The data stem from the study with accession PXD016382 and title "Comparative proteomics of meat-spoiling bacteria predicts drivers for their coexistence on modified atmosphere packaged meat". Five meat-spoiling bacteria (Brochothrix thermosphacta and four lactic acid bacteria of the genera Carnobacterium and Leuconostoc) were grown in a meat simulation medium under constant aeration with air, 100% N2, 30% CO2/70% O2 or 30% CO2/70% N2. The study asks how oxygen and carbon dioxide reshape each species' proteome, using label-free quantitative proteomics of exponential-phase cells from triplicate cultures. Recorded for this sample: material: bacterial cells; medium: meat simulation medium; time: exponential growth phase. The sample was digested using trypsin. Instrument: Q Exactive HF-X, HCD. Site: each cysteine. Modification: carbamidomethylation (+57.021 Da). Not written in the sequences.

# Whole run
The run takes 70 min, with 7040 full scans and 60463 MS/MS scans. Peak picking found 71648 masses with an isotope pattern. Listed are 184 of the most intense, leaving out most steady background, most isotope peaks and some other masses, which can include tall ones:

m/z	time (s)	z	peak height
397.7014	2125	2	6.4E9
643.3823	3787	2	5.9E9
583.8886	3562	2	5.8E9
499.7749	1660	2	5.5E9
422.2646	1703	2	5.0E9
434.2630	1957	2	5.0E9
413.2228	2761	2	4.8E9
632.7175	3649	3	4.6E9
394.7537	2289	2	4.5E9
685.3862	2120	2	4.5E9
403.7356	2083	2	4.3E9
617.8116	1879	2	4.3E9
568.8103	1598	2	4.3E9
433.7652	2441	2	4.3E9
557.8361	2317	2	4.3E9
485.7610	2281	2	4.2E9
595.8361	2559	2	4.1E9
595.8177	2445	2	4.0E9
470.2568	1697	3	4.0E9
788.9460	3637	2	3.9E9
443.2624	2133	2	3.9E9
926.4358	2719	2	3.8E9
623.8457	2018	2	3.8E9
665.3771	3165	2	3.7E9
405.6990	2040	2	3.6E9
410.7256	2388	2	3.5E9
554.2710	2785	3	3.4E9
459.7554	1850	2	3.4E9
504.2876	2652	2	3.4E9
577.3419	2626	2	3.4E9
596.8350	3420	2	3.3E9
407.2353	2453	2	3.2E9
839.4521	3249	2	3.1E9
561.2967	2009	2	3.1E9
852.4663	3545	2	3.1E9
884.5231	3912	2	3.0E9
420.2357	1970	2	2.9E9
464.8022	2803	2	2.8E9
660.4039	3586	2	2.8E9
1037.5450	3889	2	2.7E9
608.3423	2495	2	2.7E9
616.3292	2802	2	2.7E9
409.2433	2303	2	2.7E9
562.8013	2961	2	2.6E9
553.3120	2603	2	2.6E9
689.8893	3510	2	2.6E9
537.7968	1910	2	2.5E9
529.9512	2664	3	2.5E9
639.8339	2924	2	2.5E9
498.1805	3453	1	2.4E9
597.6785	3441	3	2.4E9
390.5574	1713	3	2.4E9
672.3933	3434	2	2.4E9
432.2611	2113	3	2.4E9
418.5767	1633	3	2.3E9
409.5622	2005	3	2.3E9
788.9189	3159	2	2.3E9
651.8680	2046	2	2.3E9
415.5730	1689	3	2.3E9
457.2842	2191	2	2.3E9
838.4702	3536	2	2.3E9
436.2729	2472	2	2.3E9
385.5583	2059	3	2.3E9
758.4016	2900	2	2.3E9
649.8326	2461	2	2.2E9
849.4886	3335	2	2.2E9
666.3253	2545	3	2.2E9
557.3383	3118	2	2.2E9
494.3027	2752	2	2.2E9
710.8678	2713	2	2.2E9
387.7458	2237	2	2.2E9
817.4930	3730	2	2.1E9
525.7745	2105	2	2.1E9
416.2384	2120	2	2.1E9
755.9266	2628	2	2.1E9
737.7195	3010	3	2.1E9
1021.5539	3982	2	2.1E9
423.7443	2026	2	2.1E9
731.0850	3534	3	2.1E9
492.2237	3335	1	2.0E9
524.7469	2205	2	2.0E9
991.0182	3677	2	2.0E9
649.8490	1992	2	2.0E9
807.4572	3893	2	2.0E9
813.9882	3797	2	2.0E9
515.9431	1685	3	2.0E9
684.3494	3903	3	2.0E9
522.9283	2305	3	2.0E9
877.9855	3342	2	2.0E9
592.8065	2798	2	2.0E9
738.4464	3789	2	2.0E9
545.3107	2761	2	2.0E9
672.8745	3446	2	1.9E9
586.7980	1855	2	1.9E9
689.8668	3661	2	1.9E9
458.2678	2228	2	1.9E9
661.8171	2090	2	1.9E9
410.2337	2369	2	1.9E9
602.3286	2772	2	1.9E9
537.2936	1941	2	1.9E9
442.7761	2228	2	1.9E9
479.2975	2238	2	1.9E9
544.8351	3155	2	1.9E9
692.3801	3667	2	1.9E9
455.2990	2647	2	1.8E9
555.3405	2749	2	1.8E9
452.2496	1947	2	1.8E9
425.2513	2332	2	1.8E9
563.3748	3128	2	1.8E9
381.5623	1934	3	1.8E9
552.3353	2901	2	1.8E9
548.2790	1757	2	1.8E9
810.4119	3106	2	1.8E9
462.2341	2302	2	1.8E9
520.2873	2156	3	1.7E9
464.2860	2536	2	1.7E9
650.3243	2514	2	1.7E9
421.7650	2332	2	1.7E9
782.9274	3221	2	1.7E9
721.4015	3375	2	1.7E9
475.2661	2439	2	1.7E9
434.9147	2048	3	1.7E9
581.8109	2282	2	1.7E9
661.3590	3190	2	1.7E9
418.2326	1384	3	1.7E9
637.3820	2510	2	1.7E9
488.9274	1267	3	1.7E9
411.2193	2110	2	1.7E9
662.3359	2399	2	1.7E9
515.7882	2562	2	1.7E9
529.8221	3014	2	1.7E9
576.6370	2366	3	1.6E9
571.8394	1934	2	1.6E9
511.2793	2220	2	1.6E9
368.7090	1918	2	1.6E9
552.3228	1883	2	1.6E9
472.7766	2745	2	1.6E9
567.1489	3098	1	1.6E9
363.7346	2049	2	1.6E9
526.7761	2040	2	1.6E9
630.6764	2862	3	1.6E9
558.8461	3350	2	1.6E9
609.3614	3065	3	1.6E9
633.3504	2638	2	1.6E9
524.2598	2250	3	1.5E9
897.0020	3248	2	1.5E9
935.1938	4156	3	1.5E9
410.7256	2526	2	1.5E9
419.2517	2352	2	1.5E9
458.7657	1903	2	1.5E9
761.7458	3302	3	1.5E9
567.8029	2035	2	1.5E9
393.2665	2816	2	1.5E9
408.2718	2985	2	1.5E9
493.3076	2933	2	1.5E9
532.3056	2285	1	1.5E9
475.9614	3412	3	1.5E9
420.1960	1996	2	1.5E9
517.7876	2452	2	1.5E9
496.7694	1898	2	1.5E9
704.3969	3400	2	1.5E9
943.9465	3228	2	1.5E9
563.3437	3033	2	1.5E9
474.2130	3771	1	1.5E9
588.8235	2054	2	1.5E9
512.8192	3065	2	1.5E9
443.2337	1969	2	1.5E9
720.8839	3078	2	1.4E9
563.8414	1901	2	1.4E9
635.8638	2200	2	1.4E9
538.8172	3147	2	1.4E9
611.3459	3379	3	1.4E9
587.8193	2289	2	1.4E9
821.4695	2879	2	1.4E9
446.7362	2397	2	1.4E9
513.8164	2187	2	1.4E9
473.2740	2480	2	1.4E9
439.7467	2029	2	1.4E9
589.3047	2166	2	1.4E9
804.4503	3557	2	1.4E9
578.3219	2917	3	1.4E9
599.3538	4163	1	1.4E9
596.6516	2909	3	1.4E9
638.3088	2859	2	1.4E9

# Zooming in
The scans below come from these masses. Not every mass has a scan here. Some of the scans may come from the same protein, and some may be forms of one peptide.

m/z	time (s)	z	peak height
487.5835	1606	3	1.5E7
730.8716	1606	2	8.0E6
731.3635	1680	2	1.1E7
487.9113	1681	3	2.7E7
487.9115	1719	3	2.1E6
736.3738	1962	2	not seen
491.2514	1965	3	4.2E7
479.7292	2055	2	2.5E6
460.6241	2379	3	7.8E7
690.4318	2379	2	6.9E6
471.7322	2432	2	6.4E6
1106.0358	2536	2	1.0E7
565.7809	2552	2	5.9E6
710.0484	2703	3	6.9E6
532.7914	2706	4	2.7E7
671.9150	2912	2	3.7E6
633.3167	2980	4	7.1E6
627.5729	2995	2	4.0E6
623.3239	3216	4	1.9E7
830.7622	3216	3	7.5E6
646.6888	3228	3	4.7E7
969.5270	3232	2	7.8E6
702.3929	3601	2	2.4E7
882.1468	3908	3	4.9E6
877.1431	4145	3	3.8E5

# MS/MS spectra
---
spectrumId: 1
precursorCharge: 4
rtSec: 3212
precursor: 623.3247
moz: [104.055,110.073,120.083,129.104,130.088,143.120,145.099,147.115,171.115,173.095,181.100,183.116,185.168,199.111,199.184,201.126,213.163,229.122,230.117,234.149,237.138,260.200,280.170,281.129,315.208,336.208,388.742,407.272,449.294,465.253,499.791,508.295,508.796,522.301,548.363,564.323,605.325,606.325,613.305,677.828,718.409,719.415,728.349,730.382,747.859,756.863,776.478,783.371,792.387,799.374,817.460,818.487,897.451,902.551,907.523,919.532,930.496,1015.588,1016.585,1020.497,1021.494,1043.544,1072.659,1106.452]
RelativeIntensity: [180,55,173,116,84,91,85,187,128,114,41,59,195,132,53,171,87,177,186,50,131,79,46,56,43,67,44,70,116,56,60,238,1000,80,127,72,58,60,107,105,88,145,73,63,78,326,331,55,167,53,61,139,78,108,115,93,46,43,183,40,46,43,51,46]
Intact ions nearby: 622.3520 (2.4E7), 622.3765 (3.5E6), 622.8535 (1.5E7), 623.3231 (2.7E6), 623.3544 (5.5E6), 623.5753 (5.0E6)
Likeliest peptide: VIVHVIDMAGTEGRDPYDDFLK
Certainty: 99%
Peak labels: 104.055 immonium M | 110.073 immonium H | 120.083 immonium F | 129.104 y1-H2O | 130.088 y1-NH3 | 147.115 y1 | 185.168 a2 | 213.163 b2 | 230.117 int AGT | 260.200 y2 | 336.208 int VHV | 388.742 b7^2+ | 407.272 y3 | 449.294 b4 | 465.253 int HVID | 522.301 y4 | 548.363 b5 | 613.305 y10^2+ | 677.828 y11^2+ | 728.349 y12^2+ | 747.859 y13-H2O^2+ | 756.863 y13^2+ | 776.478 b7 | 783.371 y6-NH3 | 792.387 y14^2+ | 897.451 y7 | 907.523 b8 | 1021.494 y18^2+

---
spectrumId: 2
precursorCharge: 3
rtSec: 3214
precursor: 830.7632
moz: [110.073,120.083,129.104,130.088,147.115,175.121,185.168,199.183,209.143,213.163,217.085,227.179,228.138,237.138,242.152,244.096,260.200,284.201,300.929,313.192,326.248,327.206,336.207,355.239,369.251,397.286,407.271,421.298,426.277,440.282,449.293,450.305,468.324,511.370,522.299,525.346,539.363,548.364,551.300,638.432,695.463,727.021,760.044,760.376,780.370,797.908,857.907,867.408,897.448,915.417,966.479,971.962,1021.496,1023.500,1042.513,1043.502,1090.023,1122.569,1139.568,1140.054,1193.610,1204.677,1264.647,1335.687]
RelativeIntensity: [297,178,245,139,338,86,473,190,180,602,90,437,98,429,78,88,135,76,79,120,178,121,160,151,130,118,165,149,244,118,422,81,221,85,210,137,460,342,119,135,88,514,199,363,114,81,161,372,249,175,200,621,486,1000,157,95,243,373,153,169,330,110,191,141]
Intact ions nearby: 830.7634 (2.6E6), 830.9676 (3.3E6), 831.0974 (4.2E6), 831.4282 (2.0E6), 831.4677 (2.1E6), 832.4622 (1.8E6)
The same neutral mass as scan 1, in a different charge state and at about the same time. Shared peaks include that scan's b4, b5, y1, y2, y3, y4, y7 and y18^2+.
Likeliest peptide: VIVHVIDMAGTEGRDPYDDFLK
Certainty: 99%
Peak labels: 110.073 immonium H | 120.083 immonium F | 129.104 y1-H2O | 130.088 y1-NH3 | 147.115 y1 | 185.168 a2 | 213.163 b2 | 260.200 y2 | 336.207 int VHV | 407.271 y3 | 421.298 a4 | 449.293 b4 | 522.299 y4 | 548.364 b5 | 727.021 y19^3+ | 760.044 y20^3+ | 760.376 y20^3+ M+1 | 857.907 y15^2+ | 897.448 y7 | 915.417 y16^2+ | 971.962 y17^2+ | 1021.496 y18^2+ | 1042.513 b19^2+ | 1090.023 y19^2+ | 1139.568 y20^2+
Likely also present: LLVAAAVGVSNDTFQR, charge 2, m/z 830.97; its peaks: 175.121 y1 | 227.179 b2 | 326.248 b3 | 397.286 b4 | 468.324 b5 | 539.363 b6 | 551.300 y4 | 638.432 b7 | 780.370 y6 | 867.408 y7 | 966.479 y8 | 1023.500 y9 | 1122.569 y10 | 1193.610 y11 | 1264.647 y12 | 1335.687 y13

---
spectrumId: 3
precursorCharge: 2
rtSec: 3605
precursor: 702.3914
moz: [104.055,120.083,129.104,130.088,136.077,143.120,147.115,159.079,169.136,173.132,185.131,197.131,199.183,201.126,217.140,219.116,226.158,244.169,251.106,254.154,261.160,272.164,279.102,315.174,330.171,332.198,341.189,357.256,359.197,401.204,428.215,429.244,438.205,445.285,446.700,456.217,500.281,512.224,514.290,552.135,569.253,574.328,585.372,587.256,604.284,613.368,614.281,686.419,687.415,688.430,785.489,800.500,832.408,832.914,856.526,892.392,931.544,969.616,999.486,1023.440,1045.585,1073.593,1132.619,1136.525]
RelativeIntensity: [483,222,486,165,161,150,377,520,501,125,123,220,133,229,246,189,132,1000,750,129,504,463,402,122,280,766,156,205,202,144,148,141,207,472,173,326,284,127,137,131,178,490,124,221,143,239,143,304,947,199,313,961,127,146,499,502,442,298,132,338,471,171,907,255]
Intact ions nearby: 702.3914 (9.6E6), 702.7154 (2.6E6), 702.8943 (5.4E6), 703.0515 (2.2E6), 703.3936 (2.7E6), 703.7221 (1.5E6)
Likeliest peptide: TGLSNMLLEIANK
Certainty: 99%
Peak labels: 104.055 immonium M | 129.104 y1-H2O | 130.088 y1-NH3 | 147.115 y1 | 159.079 b2 | 173.132 int LS-CO | 185.131 int IA | 201.126 int LS | 244.169 a3 | 254.154 b3-H2O | 261.160 y2 | 272.164 b3 | 315.174 y3-NH3 | 332.198 y3 | 341.189 b4-H2O | 359.197 b4 | 445.285 y4 | 456.217 b5-NH3 | 514.290 y9-H2O^2+ | 574.328 y5 | 587.256 b6-NH3 | 604.284 b6 | 687.415 y6 | 800.500 y7 | 931.544 y8 | 1045.585 y9 | 1132.619 y10

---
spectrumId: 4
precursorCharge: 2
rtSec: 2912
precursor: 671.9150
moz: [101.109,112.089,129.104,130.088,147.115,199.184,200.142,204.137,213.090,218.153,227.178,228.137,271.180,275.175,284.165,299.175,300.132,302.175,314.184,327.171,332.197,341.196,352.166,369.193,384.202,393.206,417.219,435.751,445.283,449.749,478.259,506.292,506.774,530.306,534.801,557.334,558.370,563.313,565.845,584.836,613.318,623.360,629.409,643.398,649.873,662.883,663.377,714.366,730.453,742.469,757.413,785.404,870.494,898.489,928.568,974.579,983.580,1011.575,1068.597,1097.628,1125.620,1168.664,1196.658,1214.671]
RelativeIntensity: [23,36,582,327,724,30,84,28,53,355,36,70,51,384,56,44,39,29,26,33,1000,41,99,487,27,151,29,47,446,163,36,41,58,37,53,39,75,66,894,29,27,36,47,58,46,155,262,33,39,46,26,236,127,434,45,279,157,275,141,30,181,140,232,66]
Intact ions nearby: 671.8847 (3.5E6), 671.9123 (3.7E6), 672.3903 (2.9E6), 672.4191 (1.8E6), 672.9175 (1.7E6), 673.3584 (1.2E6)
Likeliest peptide: STLLSVVTAARPK
Certainty: 90%
Peak labels: 101.109 immonium K | 112.089 immonium R-NH3 | 129.104 y1-H2O | 130.088 y1-NH3 | 147.115 y1 | 284.165 b3-H2O | 302.175 b3 | 643.398 y6 | 742.469 y7 | 928.568 y9

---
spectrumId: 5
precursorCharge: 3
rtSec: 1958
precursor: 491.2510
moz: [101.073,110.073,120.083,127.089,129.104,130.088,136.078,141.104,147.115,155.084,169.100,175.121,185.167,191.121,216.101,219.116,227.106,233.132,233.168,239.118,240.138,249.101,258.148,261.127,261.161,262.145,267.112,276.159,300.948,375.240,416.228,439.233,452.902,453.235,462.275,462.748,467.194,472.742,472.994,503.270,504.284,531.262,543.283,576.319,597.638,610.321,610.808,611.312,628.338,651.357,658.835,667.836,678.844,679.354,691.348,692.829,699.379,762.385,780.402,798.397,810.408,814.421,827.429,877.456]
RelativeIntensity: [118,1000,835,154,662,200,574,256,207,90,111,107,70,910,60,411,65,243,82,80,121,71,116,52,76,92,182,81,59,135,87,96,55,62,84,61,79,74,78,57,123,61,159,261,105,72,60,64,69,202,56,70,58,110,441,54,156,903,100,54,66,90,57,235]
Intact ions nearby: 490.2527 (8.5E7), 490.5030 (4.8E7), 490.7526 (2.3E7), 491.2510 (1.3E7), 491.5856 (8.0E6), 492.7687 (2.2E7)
Likeliest peptide: HEAEKPEFEISR
Certainty: 99%
Peak labels: 110.073 immonium H | 120.083 immonium F | 175.121 y1 | 239.118 a2 | 249.101 b2-H2O | 267.112 b2 | 375.240 y3 | 439.233 y7^2+ | 467.194 b4 | 503.270 y8^2+ | 504.284 y4 | 651.357 y5 | 658.835 y11-H2O^2+ | 667.836 y11^2+ | 762.385 y6-H2O | 780.402 y6 | 877.456 y7

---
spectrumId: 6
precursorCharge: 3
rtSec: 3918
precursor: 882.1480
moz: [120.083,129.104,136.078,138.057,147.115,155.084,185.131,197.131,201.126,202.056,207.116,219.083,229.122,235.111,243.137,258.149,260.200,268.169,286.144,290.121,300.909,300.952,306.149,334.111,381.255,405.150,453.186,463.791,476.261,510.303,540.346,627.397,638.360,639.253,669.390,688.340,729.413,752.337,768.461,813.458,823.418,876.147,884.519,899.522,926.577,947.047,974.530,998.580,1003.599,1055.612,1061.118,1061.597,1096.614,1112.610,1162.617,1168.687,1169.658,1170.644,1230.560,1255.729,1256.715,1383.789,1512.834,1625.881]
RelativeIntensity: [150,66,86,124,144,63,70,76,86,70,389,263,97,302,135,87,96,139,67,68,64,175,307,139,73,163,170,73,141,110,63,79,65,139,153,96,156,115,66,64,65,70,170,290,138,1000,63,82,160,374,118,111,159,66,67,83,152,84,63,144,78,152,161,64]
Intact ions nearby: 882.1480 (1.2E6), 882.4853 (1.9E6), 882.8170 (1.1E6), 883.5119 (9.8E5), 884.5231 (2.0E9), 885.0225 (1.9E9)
Likeliest peptide: SFAM(+15.99)ADLPGLIEGASLGVGLGHQFLK
Certainty: 99%
Peak labels: 120.083 immonium F | 129.104 y1-H2O | 147.115 y1 | 155.084 int PG | 201.126 int SL | 207.116 a2 | 219.083 int AM(+15.99) | 229.122 int DL | 235.111 b2 | 243.137 int IE | 258.149 int SLG | 260.200 y2 | 268.169 y4^2+ | 290.121 int AM(+15.99)A | 306.149 b3 | 334.111 int M(+15.99)AD | 381.255 int LPGL | 405.150 int AM(+15.99)AD | 453.186 b4 | 639.253 b6 | 688.340 b7-CH4SO | 729.413 y6 | 752.337 b7 | 813.458 y16^2+ | 876.147 prec-H2O^3+ | 899.522 y8 | 947.047 y19^2+ | 998.580 y9 | 1003.599 y20^2+ | 1055.612 y10 | 1096.614 y22^2+ | 1168.687 y11 | 1255.729 y12 | 1383.789 y14 | 1512.834 y15

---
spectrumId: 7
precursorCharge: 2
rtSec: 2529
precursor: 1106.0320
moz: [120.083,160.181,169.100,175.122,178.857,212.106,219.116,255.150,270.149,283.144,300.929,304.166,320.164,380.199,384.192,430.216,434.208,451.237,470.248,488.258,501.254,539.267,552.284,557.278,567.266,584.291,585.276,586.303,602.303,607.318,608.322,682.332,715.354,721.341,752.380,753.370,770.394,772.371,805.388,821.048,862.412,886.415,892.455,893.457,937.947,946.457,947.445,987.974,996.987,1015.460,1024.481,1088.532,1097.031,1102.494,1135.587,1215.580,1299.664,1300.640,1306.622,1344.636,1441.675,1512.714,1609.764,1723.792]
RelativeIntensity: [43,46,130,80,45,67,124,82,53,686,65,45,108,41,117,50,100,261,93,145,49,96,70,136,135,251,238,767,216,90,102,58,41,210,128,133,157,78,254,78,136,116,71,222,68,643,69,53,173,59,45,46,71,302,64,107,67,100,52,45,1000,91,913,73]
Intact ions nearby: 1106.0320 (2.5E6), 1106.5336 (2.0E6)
Likeliest peptide: FATPANPAPEISENGEPGQER
Certainty: 99%
Peak labels: 120.083 immonium F | 169.100 int PA | 175.122 y1 | 212.106 int NP | 219.116 b2 | 270.149 int ATP | 283.144 int PAN | 304.166 y2 | 320.164 b3 | 380.199 int PANP | 384.192 int TPAN | 451.237 int PANPA | 470.248 b5-H2O | 488.258 b5 | 584.291 b6-H2O | 585.276 b6-NH3 | 586.303 y5 | 602.303 b6 | 682.332 b7-NH3 | 715.354 y6 | 721.341 y13^2+ | 752.380 b8-H2O | 753.370 b8-NH3 | 770.394 b8 | 772.371 y7 | 805.388 y15^2+ | 862.412 y16^2+ | 886.415 y8 | 937.947 y18-NH3^2+ | 946.457 y18^2+ | 987.974 y19-H2O^2+ | 996.987 y19^2+ | 1015.460 y9 | 1097.031 prec-H2O^2+ | 1102.494 y10 | 1215.580 y11 | 1441.675 y13 | 1512.714 y14 | 1609.764 y15

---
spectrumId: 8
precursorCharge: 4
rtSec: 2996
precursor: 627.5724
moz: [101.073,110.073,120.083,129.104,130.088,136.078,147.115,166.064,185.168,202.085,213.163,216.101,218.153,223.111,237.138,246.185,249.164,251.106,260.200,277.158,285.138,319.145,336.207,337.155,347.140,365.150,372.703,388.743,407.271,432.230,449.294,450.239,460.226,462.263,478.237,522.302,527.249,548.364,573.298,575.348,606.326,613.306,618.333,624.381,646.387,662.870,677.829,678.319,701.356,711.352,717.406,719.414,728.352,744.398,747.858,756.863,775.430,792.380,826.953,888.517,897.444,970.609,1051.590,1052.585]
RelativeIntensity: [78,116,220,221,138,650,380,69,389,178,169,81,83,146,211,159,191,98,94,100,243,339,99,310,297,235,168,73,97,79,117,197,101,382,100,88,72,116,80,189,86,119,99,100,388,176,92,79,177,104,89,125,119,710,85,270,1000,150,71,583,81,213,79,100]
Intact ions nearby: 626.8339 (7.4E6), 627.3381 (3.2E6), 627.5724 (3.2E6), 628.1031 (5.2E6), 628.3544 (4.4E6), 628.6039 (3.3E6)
Likeliest peptide: VIVHVIDM(+15.99)AGTEGRDPYDDFLK at M+1
Certainty: 99%
Peak labels: 110.073 immonium H | 120.083 immonium F | 129.104 y1-H2O | 130.088 y1-NH3 | 136.078 immonium Y | 147.115 y1 | 185.168 a2 | 213.163 b2 | 260.200 y2 | 336.207 int VHV | 388.743 b7^2+ | 407.271 y3 | 449.294 b4 | 462.263 b8^2+ | 522.302 y4 | 548.364 b5 | 613.306 y10^2+ | 677.829 y11^2+ | 728.352 y12^2+ | 747.858 y13-H2O^2+ | 756.863 y13^2+ | 792.380 y14^2+ | 897.444 y7

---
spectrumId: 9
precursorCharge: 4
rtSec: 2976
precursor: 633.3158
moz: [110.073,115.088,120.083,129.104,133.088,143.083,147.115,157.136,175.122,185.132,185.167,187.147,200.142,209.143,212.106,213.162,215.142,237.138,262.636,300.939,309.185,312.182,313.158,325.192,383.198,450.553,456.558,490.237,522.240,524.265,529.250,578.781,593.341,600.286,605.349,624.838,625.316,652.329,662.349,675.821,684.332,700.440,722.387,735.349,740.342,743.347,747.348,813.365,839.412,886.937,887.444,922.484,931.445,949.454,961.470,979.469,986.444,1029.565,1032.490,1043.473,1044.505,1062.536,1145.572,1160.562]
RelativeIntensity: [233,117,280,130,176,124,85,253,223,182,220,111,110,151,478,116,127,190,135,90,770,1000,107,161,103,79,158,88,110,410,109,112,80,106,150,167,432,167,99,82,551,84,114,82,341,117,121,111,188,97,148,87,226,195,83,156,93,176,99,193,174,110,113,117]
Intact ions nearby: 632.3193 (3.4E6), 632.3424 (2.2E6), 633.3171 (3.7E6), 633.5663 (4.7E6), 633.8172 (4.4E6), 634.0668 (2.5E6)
Likeliest peptide: IADYHFTTLTPNLGM(+15.99)VDTPDHR
Certainty: 99%
Peak labels: 110.073 immonium H | 120.083 immonium F | 157.136 a2 | 175.122 y1 | 185.132 b2 | 187.147 int TL-CO | 212.106 int PN | 215.142 int TL | 262.636 y4^2+ | 312.182 y2 | 313.158 y5^2+ | 325.192 int PNL | 456.558 y12^3+ | 490.237 y13^3+ | 522.240 y9^2+ | 524.265 y4 | 529.250 int PNLGM(+15.99) | 578.781 y10^2+ | 600.286 b5 | 625.316 y5 | 652.329 y12-CH4SO^2+ | 675.821 y12-NH3^2+ | 684.332 y12^2+ | 740.342 y6 | 747.348 b6 | 839.412 y7 | 887.444 b16-NH3^2+ | 931.445 b8-H2O | 949.454 b8 | 979.469 y9-CH4SO | 986.444 y8 | 1043.473 y9 | 1062.536 b9 | 1145.572 b10-H2O

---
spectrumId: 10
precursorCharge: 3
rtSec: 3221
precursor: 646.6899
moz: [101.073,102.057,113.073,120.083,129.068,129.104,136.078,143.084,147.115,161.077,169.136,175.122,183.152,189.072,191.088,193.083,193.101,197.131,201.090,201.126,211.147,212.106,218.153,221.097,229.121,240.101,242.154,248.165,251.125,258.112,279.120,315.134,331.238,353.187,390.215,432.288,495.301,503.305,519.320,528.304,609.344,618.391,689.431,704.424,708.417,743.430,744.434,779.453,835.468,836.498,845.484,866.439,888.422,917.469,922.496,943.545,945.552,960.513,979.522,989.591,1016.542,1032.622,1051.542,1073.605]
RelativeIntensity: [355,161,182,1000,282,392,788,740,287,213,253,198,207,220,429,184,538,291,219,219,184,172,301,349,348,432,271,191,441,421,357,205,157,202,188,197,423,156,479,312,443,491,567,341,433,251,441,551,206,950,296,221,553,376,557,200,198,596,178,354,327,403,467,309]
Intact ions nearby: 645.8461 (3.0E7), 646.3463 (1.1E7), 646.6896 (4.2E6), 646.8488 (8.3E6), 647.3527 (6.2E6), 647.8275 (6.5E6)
Likeliest peptide: EQIEDKYPVFAVSALTK
Certainty: 99%
Peak labels: 101.073 immonium Q | 102.057 a1 | 120.083 immonium F | 129.104 y1-H2O | 136.078 immonium Y | 147.115 y1 | 240.101 b2-H2O | 248.165 y2 | 258.112 b2 | 353.187 b3-H2O | 432.288 y4 | 519.320 y5 | 618.391 y6 | 689.431 y7 | 836.498 y8 | 888.422 b7-H2O | 1032.622 y10

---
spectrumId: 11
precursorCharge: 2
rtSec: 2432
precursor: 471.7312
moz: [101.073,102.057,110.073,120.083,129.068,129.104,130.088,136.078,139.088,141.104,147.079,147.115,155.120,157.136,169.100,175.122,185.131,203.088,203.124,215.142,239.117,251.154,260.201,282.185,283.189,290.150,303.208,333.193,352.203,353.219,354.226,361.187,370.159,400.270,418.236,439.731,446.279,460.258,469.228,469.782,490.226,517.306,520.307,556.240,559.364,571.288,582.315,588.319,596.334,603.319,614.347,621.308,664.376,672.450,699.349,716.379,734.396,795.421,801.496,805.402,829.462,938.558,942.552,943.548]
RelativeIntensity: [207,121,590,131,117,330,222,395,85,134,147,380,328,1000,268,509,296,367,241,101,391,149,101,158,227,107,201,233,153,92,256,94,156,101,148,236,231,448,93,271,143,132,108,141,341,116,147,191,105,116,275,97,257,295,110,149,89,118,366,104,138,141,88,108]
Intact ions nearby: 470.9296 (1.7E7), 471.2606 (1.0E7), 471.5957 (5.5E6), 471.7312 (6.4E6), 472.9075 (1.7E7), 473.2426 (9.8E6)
Likeliest peptide: M(+15.99)MFVDGVK
Certainty: 85%
Peak labels: 120.083 immonium F | 129.104 y1-H2O | 130.088 y1-NH3 | 147.115 y1 | 303.208 y3 | 418.236 y4 | 439.731 prec-CH4SO^2+ | 517.306 y5 | 664.376 y6 | 795.421 y7
Likely also present: VMTHLIQQGLDR, charge 3, m/z 470.93; its peaks: 175.122 y1 | 290.150 y2 | 460.258 y4 | 469.228 b4 | 582.315 b5 | 588.319 y5 | 716.379 y6 | 829.462 y7 | 942.552 y8

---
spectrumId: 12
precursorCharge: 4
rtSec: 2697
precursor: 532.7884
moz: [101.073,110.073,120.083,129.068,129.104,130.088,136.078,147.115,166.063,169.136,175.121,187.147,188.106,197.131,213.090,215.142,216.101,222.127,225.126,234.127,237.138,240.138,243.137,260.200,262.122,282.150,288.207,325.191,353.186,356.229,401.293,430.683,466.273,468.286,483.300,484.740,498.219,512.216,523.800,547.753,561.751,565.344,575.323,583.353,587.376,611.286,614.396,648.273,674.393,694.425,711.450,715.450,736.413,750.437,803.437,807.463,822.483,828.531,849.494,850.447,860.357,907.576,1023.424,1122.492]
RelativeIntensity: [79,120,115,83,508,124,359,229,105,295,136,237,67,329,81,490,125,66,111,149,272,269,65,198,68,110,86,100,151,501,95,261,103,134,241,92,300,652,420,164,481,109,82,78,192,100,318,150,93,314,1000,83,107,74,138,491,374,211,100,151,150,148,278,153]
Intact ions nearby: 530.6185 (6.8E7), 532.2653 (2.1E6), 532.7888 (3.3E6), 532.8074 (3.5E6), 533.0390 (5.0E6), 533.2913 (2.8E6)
Likeliest peptide: GMHGHGAPDYVVPVPPGTIVK
Certainty: 90%
Peak labels: 110.073 immonium H | 129.104 y1-H2O | 130.088 y1-NH3 | 136.078 immonium Y | 147.115 y1 | 353.186 int PPGT | 356.229 y7^2+ | 430.683 b9^2+ | 466.273 int PPGTI | 468.286 int PGTIV | 512.216 b10^2+ | 561.751 b11^2+ | 565.344 int PPGTIV | 611.286 b12^2+ | 614.396 y6 | 648.273 b7 | 694.425 y7-NH3 | 711.450 y7 | 860.357 b9 | 907.576 y9 | 1023.424 b10 | 1122.492 b11

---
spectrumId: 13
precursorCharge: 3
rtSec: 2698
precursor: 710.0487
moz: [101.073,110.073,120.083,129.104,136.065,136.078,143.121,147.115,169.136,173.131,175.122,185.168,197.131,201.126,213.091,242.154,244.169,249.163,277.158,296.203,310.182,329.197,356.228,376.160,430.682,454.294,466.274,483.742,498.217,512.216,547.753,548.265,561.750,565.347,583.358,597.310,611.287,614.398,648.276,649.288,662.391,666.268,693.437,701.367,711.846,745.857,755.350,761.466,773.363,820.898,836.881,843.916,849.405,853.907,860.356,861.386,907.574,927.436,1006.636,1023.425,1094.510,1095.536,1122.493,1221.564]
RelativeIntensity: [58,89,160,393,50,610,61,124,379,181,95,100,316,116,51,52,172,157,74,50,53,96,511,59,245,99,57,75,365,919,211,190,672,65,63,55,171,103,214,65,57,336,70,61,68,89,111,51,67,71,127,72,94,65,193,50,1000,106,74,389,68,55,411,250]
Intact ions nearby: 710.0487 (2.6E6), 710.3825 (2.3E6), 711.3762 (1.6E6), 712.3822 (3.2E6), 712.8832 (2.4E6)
The same neutral mass as scan 12, at another charge and at about the same time. The peaks in common include scan 12's b10^2+, b11, b11^2+, b12^2+, y1, y6, y7^2+ and y9.
Likeliest peptide: GMHGHGAPDYVVPVPPGTIVK
Certainty: 90%
Peak labels: 110.073 immonium H | 129.104 y1-H2O | 136.078 immonium Y | 147.115 y1 | 169.136 int VP-CO | 197.131 int VP | 213.091 int PD | 296.203 int VVP | 356.228 y7^2+ | 430.682 b9^2+ | 454.294 y9^2+ | 466.274 int PPGTI | 512.216 b10^2+ | 561.750 b11^2+ | 611.287 b12^2+ | 614.398 y6 | 648.276 b7 | 693.437 y7-H2O | 860.356 b9 | 907.574 y9 | 1006.636 y10 | 1023.425 b10 | 1122.493 b11 | 1221.564 b12

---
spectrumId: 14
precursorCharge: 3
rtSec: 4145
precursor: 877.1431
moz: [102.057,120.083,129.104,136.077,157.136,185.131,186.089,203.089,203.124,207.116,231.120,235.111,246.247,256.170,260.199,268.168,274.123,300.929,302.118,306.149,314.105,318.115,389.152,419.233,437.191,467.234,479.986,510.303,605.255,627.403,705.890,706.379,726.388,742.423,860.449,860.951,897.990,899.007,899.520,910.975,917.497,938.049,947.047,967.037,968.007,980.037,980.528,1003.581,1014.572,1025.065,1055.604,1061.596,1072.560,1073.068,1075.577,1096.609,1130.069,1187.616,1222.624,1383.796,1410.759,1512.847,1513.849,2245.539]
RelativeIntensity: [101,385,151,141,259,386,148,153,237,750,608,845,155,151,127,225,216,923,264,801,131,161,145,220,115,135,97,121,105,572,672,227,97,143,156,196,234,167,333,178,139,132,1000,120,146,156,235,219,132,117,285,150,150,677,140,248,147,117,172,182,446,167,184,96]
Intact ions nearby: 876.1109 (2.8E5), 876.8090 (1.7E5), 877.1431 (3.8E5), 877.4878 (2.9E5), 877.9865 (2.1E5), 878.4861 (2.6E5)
Likeliest peptide: SFAMADLPGLIEGASLGVGLGHQFLK at M+1
Certainty: 90%
Peak labels: 102.057 immonium E | 120.083 immonium F | 129.104 y1-H2O | 207.116 a2 | 235.111 b2 | 260.199 y2 | 268.168 y4^2+ | 274.123 int AMA | 306.149 b3 | 318.115 int MAD | 389.152 int AMAD | 437.191 b4 | 605.255 b6-H2O | 899.520 y8 | 938.049 y19-H2O^2+ | 947.047 y19^2+ | 1003.581 y20^2+ | 1055.604 y10 | 1096.609 y22^2+ | 1383.796 y14 | 1512.847 y15 | 1513.849 y15 M+1

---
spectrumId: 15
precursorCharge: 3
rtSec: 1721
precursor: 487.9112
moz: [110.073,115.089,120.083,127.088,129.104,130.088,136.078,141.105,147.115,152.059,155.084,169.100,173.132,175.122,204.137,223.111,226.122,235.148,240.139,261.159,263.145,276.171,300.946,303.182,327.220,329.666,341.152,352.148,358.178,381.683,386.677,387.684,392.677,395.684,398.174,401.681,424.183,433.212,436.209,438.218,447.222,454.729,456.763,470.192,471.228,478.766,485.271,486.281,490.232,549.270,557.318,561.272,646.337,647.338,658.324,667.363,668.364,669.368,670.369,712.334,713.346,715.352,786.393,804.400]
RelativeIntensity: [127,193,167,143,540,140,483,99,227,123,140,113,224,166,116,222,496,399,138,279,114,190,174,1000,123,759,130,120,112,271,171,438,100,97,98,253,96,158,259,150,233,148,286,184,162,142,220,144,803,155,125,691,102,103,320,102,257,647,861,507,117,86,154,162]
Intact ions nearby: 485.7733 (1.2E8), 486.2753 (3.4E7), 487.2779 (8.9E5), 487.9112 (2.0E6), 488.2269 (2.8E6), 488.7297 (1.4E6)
Likeliest peptide: EKFVAN(+0.98)GGPAGGDGGK
Certainty: 95%
Peak labels: 120.083 immonium F | 129.104 y1-H2O | 130.088 y1-NH3 | 147.115 y1 | 204.137 y2 | 226.122 int GPA | 240.139 b2-H2O | 261.159 y3 | 329.666 y8^2+ | 358.178 y9^2+ | 398.174 int PAGGD | 433.212 y5 | 486.281 b4-H2O | 490.232 y6 | 557.318 b5-H2O | 561.272 y7 | 658.324 y8 | 715.352 y9 | 786.393 b8-H2O | 804.400 b8

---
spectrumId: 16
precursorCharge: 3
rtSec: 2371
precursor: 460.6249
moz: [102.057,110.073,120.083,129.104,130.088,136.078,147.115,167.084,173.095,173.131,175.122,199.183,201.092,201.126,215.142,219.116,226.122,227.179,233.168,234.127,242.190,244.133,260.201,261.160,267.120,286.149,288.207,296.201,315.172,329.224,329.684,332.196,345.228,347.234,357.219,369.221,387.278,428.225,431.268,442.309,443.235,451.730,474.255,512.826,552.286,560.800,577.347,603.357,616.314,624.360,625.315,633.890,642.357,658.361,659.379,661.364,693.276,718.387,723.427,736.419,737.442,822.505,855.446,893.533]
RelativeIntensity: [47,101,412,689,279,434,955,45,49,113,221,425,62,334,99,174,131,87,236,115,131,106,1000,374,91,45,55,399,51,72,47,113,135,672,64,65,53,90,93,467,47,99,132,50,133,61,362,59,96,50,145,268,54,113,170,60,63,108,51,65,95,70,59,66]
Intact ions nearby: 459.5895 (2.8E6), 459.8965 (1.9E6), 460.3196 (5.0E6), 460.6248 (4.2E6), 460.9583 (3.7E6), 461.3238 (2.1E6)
Likeliest peptide: LLERPQIVVANK
Certainty: 99%
Peak labels: 102.057 immonium E | 129.104 y1-H2O | 130.088 y1-NH3 | 147.115 y1 | 199.183 a2 | 227.179 b2 | 244.133 y2-NH3 | 261.160 y2 | 315.172 y3-NH3 | 332.196 y3 | 369.221 b6^2+ | 431.268 y4 | 512.826 y9^2+ | 577.347 y10^2+ | 633.890 y11^2+ | 737.442 b6

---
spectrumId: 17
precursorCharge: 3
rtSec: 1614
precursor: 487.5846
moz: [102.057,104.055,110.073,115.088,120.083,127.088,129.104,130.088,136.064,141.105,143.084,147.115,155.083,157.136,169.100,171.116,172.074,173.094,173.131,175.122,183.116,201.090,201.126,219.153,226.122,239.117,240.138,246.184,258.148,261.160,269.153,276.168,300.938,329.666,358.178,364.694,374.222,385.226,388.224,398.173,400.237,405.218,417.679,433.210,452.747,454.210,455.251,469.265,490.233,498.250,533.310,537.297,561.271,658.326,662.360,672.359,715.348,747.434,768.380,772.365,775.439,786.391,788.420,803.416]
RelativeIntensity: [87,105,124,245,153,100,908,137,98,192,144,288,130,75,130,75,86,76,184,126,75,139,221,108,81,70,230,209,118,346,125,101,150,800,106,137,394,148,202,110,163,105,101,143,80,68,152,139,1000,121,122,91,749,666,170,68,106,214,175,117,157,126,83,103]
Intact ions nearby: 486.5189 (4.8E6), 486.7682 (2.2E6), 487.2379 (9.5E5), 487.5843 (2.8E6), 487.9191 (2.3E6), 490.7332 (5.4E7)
Against scan 15, the neutral mass is about 0.98 Da lighter. The peaks in common include scan 15's y3, y5, y6, y7, y8, y8^2+, y9 and y9^2+. Moved by the same mass: scan 15's b8 to 803.416.
Likeliest peptide: EKFVANGGPAGGDGGK
Certainty: 99%
Peak labels: 102.057 a1 | 120.083 immonium F | 127.088 int GP-CO | 129.104 y1-H2O | 130.088 y1-NH3 | 141.105 int PA-CO | 147.115 y1 | 155.083 int GP | 169.100 int PA | 171.116 int VA | 172.074 int NG | 226.122 int GPA | 240.138 b2-H2O | 258.148 b2 | 261.160 y3 | 329.666 y8^2+ | 358.178 y9^2+ | 364.694 b7-H2O^2+ | 398.173 int PAGGD | 405.218 b3 | 433.210 y5 | 490.233 y6 | 561.271 y7 | 658.326 y8 | 715.348 y9 | 772.365 y10 | 786.391 b8-NH3 | 803.416 b8

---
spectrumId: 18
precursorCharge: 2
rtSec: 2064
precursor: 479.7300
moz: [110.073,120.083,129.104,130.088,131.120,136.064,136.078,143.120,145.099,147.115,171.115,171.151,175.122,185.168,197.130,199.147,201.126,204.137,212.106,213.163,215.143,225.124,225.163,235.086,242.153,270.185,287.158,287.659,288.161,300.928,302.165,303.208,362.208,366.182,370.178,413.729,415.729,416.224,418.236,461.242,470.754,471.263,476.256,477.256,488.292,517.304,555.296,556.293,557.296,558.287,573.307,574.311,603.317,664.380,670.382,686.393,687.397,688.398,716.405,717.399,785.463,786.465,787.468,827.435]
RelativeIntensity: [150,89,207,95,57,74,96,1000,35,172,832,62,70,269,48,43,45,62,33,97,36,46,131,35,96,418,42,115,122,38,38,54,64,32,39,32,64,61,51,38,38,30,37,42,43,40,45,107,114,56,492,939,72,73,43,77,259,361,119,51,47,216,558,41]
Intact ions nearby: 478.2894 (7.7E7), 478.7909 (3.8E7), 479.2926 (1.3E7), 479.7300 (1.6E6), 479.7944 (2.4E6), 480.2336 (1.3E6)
Against scan 11, the neutral mass is about 16.00 Da heavier. The peaks in common include that scan's y1, y3, y4, y5 and y6.
Likeliest peptide: M(+15.99)M(+15.99)FVDGVK
Certainty: 90%
Peak labels: 120.083 immonium F | 129.104 y1-H2O | 130.088 y1-NH3 | 147.115 y1 | 303.208 y3 | 418.236 y4 | 517.304 y5 | 664.380 y6

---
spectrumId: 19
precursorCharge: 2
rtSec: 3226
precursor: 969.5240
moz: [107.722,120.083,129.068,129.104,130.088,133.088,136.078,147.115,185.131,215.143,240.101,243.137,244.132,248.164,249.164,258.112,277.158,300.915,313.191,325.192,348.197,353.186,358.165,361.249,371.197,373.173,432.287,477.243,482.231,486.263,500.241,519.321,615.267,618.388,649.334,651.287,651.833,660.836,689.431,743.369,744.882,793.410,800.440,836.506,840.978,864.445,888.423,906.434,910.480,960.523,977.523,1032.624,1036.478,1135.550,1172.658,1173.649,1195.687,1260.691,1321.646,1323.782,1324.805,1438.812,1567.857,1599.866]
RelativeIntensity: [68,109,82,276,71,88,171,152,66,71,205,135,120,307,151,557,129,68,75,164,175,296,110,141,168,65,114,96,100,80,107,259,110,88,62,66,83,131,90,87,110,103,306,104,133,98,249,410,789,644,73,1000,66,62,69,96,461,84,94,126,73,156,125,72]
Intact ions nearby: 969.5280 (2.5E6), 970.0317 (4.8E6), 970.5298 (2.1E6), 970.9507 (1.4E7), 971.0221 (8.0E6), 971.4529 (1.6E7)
The same neutral mass as scan 10, in a different charge state and at about the same time. Shared peaks include that scan's y1, y2, y4, y5, y6, y7, y8 and y10.
Likeliest peptide: EQIEDKYPVFAVSALTK
Certainty: 90%
Peak labels: 120.083 immonium F | 129.104 y1-H2O | 130.088 y1-NH3 | 136.078 immonium Y | 147.115 y1 | 185.131 int AL | 215.143 int LT | 240.101 b2-H2O | 243.137 int IE | 244.132 int DK | 248.164 y2 | 258.112 b2 | 353.186 b3-H2O | 358.165 int IED | 361.249 y3 | 371.197 b3 | 432.287 y4 | 482.231 b4-H2O | 486.263 int IEDK | 500.241 b4 | 519.321 y5 | 615.267 b5 | 618.388 y6 | 651.833 b11-H2O^2+ | 660.836 b11^2+ | 689.431 y7 | 743.369 b6 | 744.882 b13-H2O^2+ | 836.506 y8 | 840.978 y15^2+ | 888.423 b7-H2O | 906.434 b7 | 960.523 prec-H2O^2+ | 1032.624 y10 | 1195.687 y11 | 1323.782 y12 | 1438.812 y13 | 1567.857 y14

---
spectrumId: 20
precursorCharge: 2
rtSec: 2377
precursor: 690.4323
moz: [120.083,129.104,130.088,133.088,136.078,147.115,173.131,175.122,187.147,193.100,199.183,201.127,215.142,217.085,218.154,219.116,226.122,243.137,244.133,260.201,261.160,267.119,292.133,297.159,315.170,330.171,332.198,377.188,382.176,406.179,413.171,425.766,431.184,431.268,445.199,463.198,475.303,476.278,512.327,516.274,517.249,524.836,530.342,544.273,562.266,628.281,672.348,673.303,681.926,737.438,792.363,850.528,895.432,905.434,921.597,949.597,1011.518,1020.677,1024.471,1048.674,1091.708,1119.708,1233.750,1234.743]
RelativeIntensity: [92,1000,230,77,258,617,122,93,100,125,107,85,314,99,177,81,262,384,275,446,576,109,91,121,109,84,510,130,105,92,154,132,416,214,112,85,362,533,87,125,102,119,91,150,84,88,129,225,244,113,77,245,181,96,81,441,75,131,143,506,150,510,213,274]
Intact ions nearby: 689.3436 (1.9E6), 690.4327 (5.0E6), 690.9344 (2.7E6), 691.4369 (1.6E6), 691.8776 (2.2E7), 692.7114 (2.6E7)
Same neutral mass as scan 16, at another charge and at about the same time. The peaks in common include scan 16's b6, y1, y2, y3 and y4.
Likeliest peptide: LLERPQIVVANK
Certainty: 98%
Peak labels: 129.104 y1-H2O | 130.088 y1-NH3 | 147.115 y1 | 199.183 a2 | 244.133 y2-NH3 | 261.160 y2 | 315.170 y3-NH3 | 332.198 y3 | 425.766 b7^2+ | 431.268 y4 | 475.303 b8^2+ | 512.327 b4 | 524.836 b9^2+ | 530.342 y5 | 737.438 b6 | 850.528 b7 | 921.597 a8 | 949.597 b8 | 1020.677 a9 | 1048.674 b9 | 1091.708 a10 | 1119.708 b10 | 1233.750 b11 | 1234.743 b11 M+1

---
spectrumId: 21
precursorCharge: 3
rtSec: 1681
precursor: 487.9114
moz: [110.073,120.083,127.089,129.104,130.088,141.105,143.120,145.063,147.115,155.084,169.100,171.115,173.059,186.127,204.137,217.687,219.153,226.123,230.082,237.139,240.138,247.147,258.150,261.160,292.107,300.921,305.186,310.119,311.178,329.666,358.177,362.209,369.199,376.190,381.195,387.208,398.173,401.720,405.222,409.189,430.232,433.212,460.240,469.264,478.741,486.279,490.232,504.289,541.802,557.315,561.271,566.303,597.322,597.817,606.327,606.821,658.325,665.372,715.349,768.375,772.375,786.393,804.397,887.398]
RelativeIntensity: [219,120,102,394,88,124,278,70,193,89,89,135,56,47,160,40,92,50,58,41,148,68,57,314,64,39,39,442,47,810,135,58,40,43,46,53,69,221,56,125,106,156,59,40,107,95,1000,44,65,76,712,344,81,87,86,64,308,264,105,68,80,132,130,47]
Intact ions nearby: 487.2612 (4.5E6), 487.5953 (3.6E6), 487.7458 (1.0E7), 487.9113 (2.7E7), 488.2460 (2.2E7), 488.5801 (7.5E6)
The same precursor as scan 15. Shared peaks include scan 15's y3, y5, y6, y7, y8, y8^2+, y9 and y9^2+.
Likeliest peptide: EKFVAN(+0.98)GGPAGGDGGK
Certainty: 98%
Peak labels: 120.083 immonium F | 127.089 int GP-CO | 129.104 y1-H2O | 130.088 y1-NH3 | 141.105 int PA-CO | 143.120 int VA-CO | 145.063 int N(+0.98)G-CO | 147.115 y1 | 155.084 int GP | 169.100 int PA | 171.115 int VA | 173.059 int N(+0.98)G | 186.127 y2-H2O | 204.137 y2 | 219.153 int FV-CO | 226.123 int GPA | 230.082 int N(+0.98)GG | 240.138 b2-H2O | 247.147 int FV | 258.150 b2 | 261.160 y3 | 329.666 y8^2+ | 358.177 y9^2+ | 376.190 y4 | 387.208 b3-H2O | 398.173 int PAGGD | 405.222 b3 | 433.212 y5 | 486.279 b4-H2O | 490.232 y6 | 504.289 b4 | 557.315 b5-H2O | 561.271 y7 | 658.325 y8 | 715.349 y9 | 772.375 y10 | 786.393 b8-H2O | 804.397 b8 | 887.398 y11

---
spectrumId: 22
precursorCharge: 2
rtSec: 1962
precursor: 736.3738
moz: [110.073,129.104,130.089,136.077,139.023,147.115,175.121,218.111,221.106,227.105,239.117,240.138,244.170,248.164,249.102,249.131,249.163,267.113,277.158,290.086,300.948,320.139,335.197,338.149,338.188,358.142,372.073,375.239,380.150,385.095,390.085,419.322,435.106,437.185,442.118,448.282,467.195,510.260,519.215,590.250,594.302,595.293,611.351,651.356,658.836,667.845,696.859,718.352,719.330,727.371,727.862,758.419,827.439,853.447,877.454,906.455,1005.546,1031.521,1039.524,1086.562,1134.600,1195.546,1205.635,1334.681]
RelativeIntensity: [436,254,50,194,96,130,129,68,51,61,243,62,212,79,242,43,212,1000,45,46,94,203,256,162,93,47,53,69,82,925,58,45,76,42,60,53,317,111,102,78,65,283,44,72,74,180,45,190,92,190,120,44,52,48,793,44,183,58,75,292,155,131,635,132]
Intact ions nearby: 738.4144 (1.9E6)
The same neutral mass as scan 5, at another charge and at about the same time. Recurring here: scan 5's b2, b4, y1, y3, y5, y7 and y11^2+.
Likeliest peptide: HEAEKPEFEISR
Certainty: 99%
Peak labels: 110.073 immonium H | 175.121 y1 | 227.105 int PE | 239.117 a2 | 249.102 b2-H2O | 267.113 b2 | 320.139 b3-H2O | 338.149 b3 | 375.239 y3 | 467.195 b4 | 595.293 b5 | 651.356 y5 | 658.836 y11-H2O^2+ | 667.845 y11^2+ | 727.371 prec-H2O^2+ | 727.862 prec-NH3^2+ | 877.454 y7 | 1005.546 y8 | 1134.600 y9 | 1205.635 y10 | 1334.681 y11

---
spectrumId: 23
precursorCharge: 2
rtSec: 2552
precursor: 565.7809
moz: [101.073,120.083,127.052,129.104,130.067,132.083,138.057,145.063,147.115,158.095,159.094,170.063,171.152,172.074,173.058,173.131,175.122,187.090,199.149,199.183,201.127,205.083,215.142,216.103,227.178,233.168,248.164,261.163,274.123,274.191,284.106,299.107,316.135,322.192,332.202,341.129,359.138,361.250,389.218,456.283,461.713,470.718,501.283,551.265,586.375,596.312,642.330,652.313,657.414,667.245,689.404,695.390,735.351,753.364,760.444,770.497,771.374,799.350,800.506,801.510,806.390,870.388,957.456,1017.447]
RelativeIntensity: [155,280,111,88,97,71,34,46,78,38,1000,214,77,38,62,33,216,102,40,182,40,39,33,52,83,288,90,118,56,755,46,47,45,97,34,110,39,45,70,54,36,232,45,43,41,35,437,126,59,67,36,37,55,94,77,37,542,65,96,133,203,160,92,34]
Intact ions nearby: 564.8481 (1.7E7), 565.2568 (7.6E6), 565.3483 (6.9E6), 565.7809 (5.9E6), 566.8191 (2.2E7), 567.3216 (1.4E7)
Likeliest peptide: LFAM(+15.99)TNFDR
Certainty: 90%
Peak labels: 120.083 immonium F | 158.095 y1-NH3 | 175.122 y1 | 233.168 a2 | 261.163 b2 | 332.202 b3 | 551.265 y4 | 652.313 y5 | 735.351 y6-CH4SO | 799.350 y6 | 806.390 y7-CH4SO | 870.388 y7

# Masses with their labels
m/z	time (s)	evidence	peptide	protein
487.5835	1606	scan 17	EKFVANGGPAGGDGGK	obgE
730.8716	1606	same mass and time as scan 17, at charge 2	EKFVANGGPAGGDGGK	obgE
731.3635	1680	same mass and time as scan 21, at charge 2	EKFVAN(+0.98)GGPAGGDGGK	obgE
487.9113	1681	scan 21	EKFVAN(+0.98)GGPAGGDGGK	obgE
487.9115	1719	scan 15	EKFVAN(+0.98)GGPAGGDGGK	obgE
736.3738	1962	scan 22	HEAEKPEFEISR	obgE
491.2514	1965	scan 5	HEAEKPEFEISR	obgE
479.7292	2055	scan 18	M(+15.99)M(+15.99)FVDGVK	obgE
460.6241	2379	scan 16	LLERPQIVVANK	obgE
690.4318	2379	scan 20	LLERPQIVVANK	obgE
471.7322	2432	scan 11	M(+15.99)MFVDGVK	obgE
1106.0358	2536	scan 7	FATPANPAPEISENGEPGQER	obgE
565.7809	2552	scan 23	LFAM(+15.99)TNFDR	obgE
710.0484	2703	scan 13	GMHGHGAPDYVVPVPPGTIVK	obgE
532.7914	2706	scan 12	GMHGHGAPDYVVPVPPGTIVK	obgE
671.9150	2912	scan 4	STLLSVVTAARPK	obgE
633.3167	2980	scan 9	IADYHFTTLTPNLGM(+15.99)VDTPDHR	obgE
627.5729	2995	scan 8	VIVHVIDM(+15.99)AGTEGRDPYDDFLK at M+1	obgE
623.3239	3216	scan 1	VIVHVIDMAGTEGRDPYDDFLK	obgE
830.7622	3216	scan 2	VIVHVIDMAGTEGRDPYDDFLK	obgE
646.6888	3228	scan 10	EQIEDKYPVFAVSALTK	obgE
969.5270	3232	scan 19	EQIEDKYPVFAVSALTK	obgE
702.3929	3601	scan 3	TGLSNMLLEIANK	obgE
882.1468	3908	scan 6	SFAM(+15.99)ADLPGLIEGASLGVGLGHQFLK	obgE
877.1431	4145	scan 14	SFAMADLPGLIEGASLGVGLGHQFLK at M+1	obgE

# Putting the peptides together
- Scans 1, 2, 3, 4, 5, 6, 7, 8, 9, 10, 11, 12, 13, 14, 15, 16, 17, 18, 19, 20, 21, 22 and 23: 13 peptides of GTPase Obg (obgE, A0A2X0QI09). These scans cover residues 1-8, 26-41, 77-97, 130-150, 173-233, 240-261, 273-284, 299-328, 351-362 and 378-386 of its 428 residues.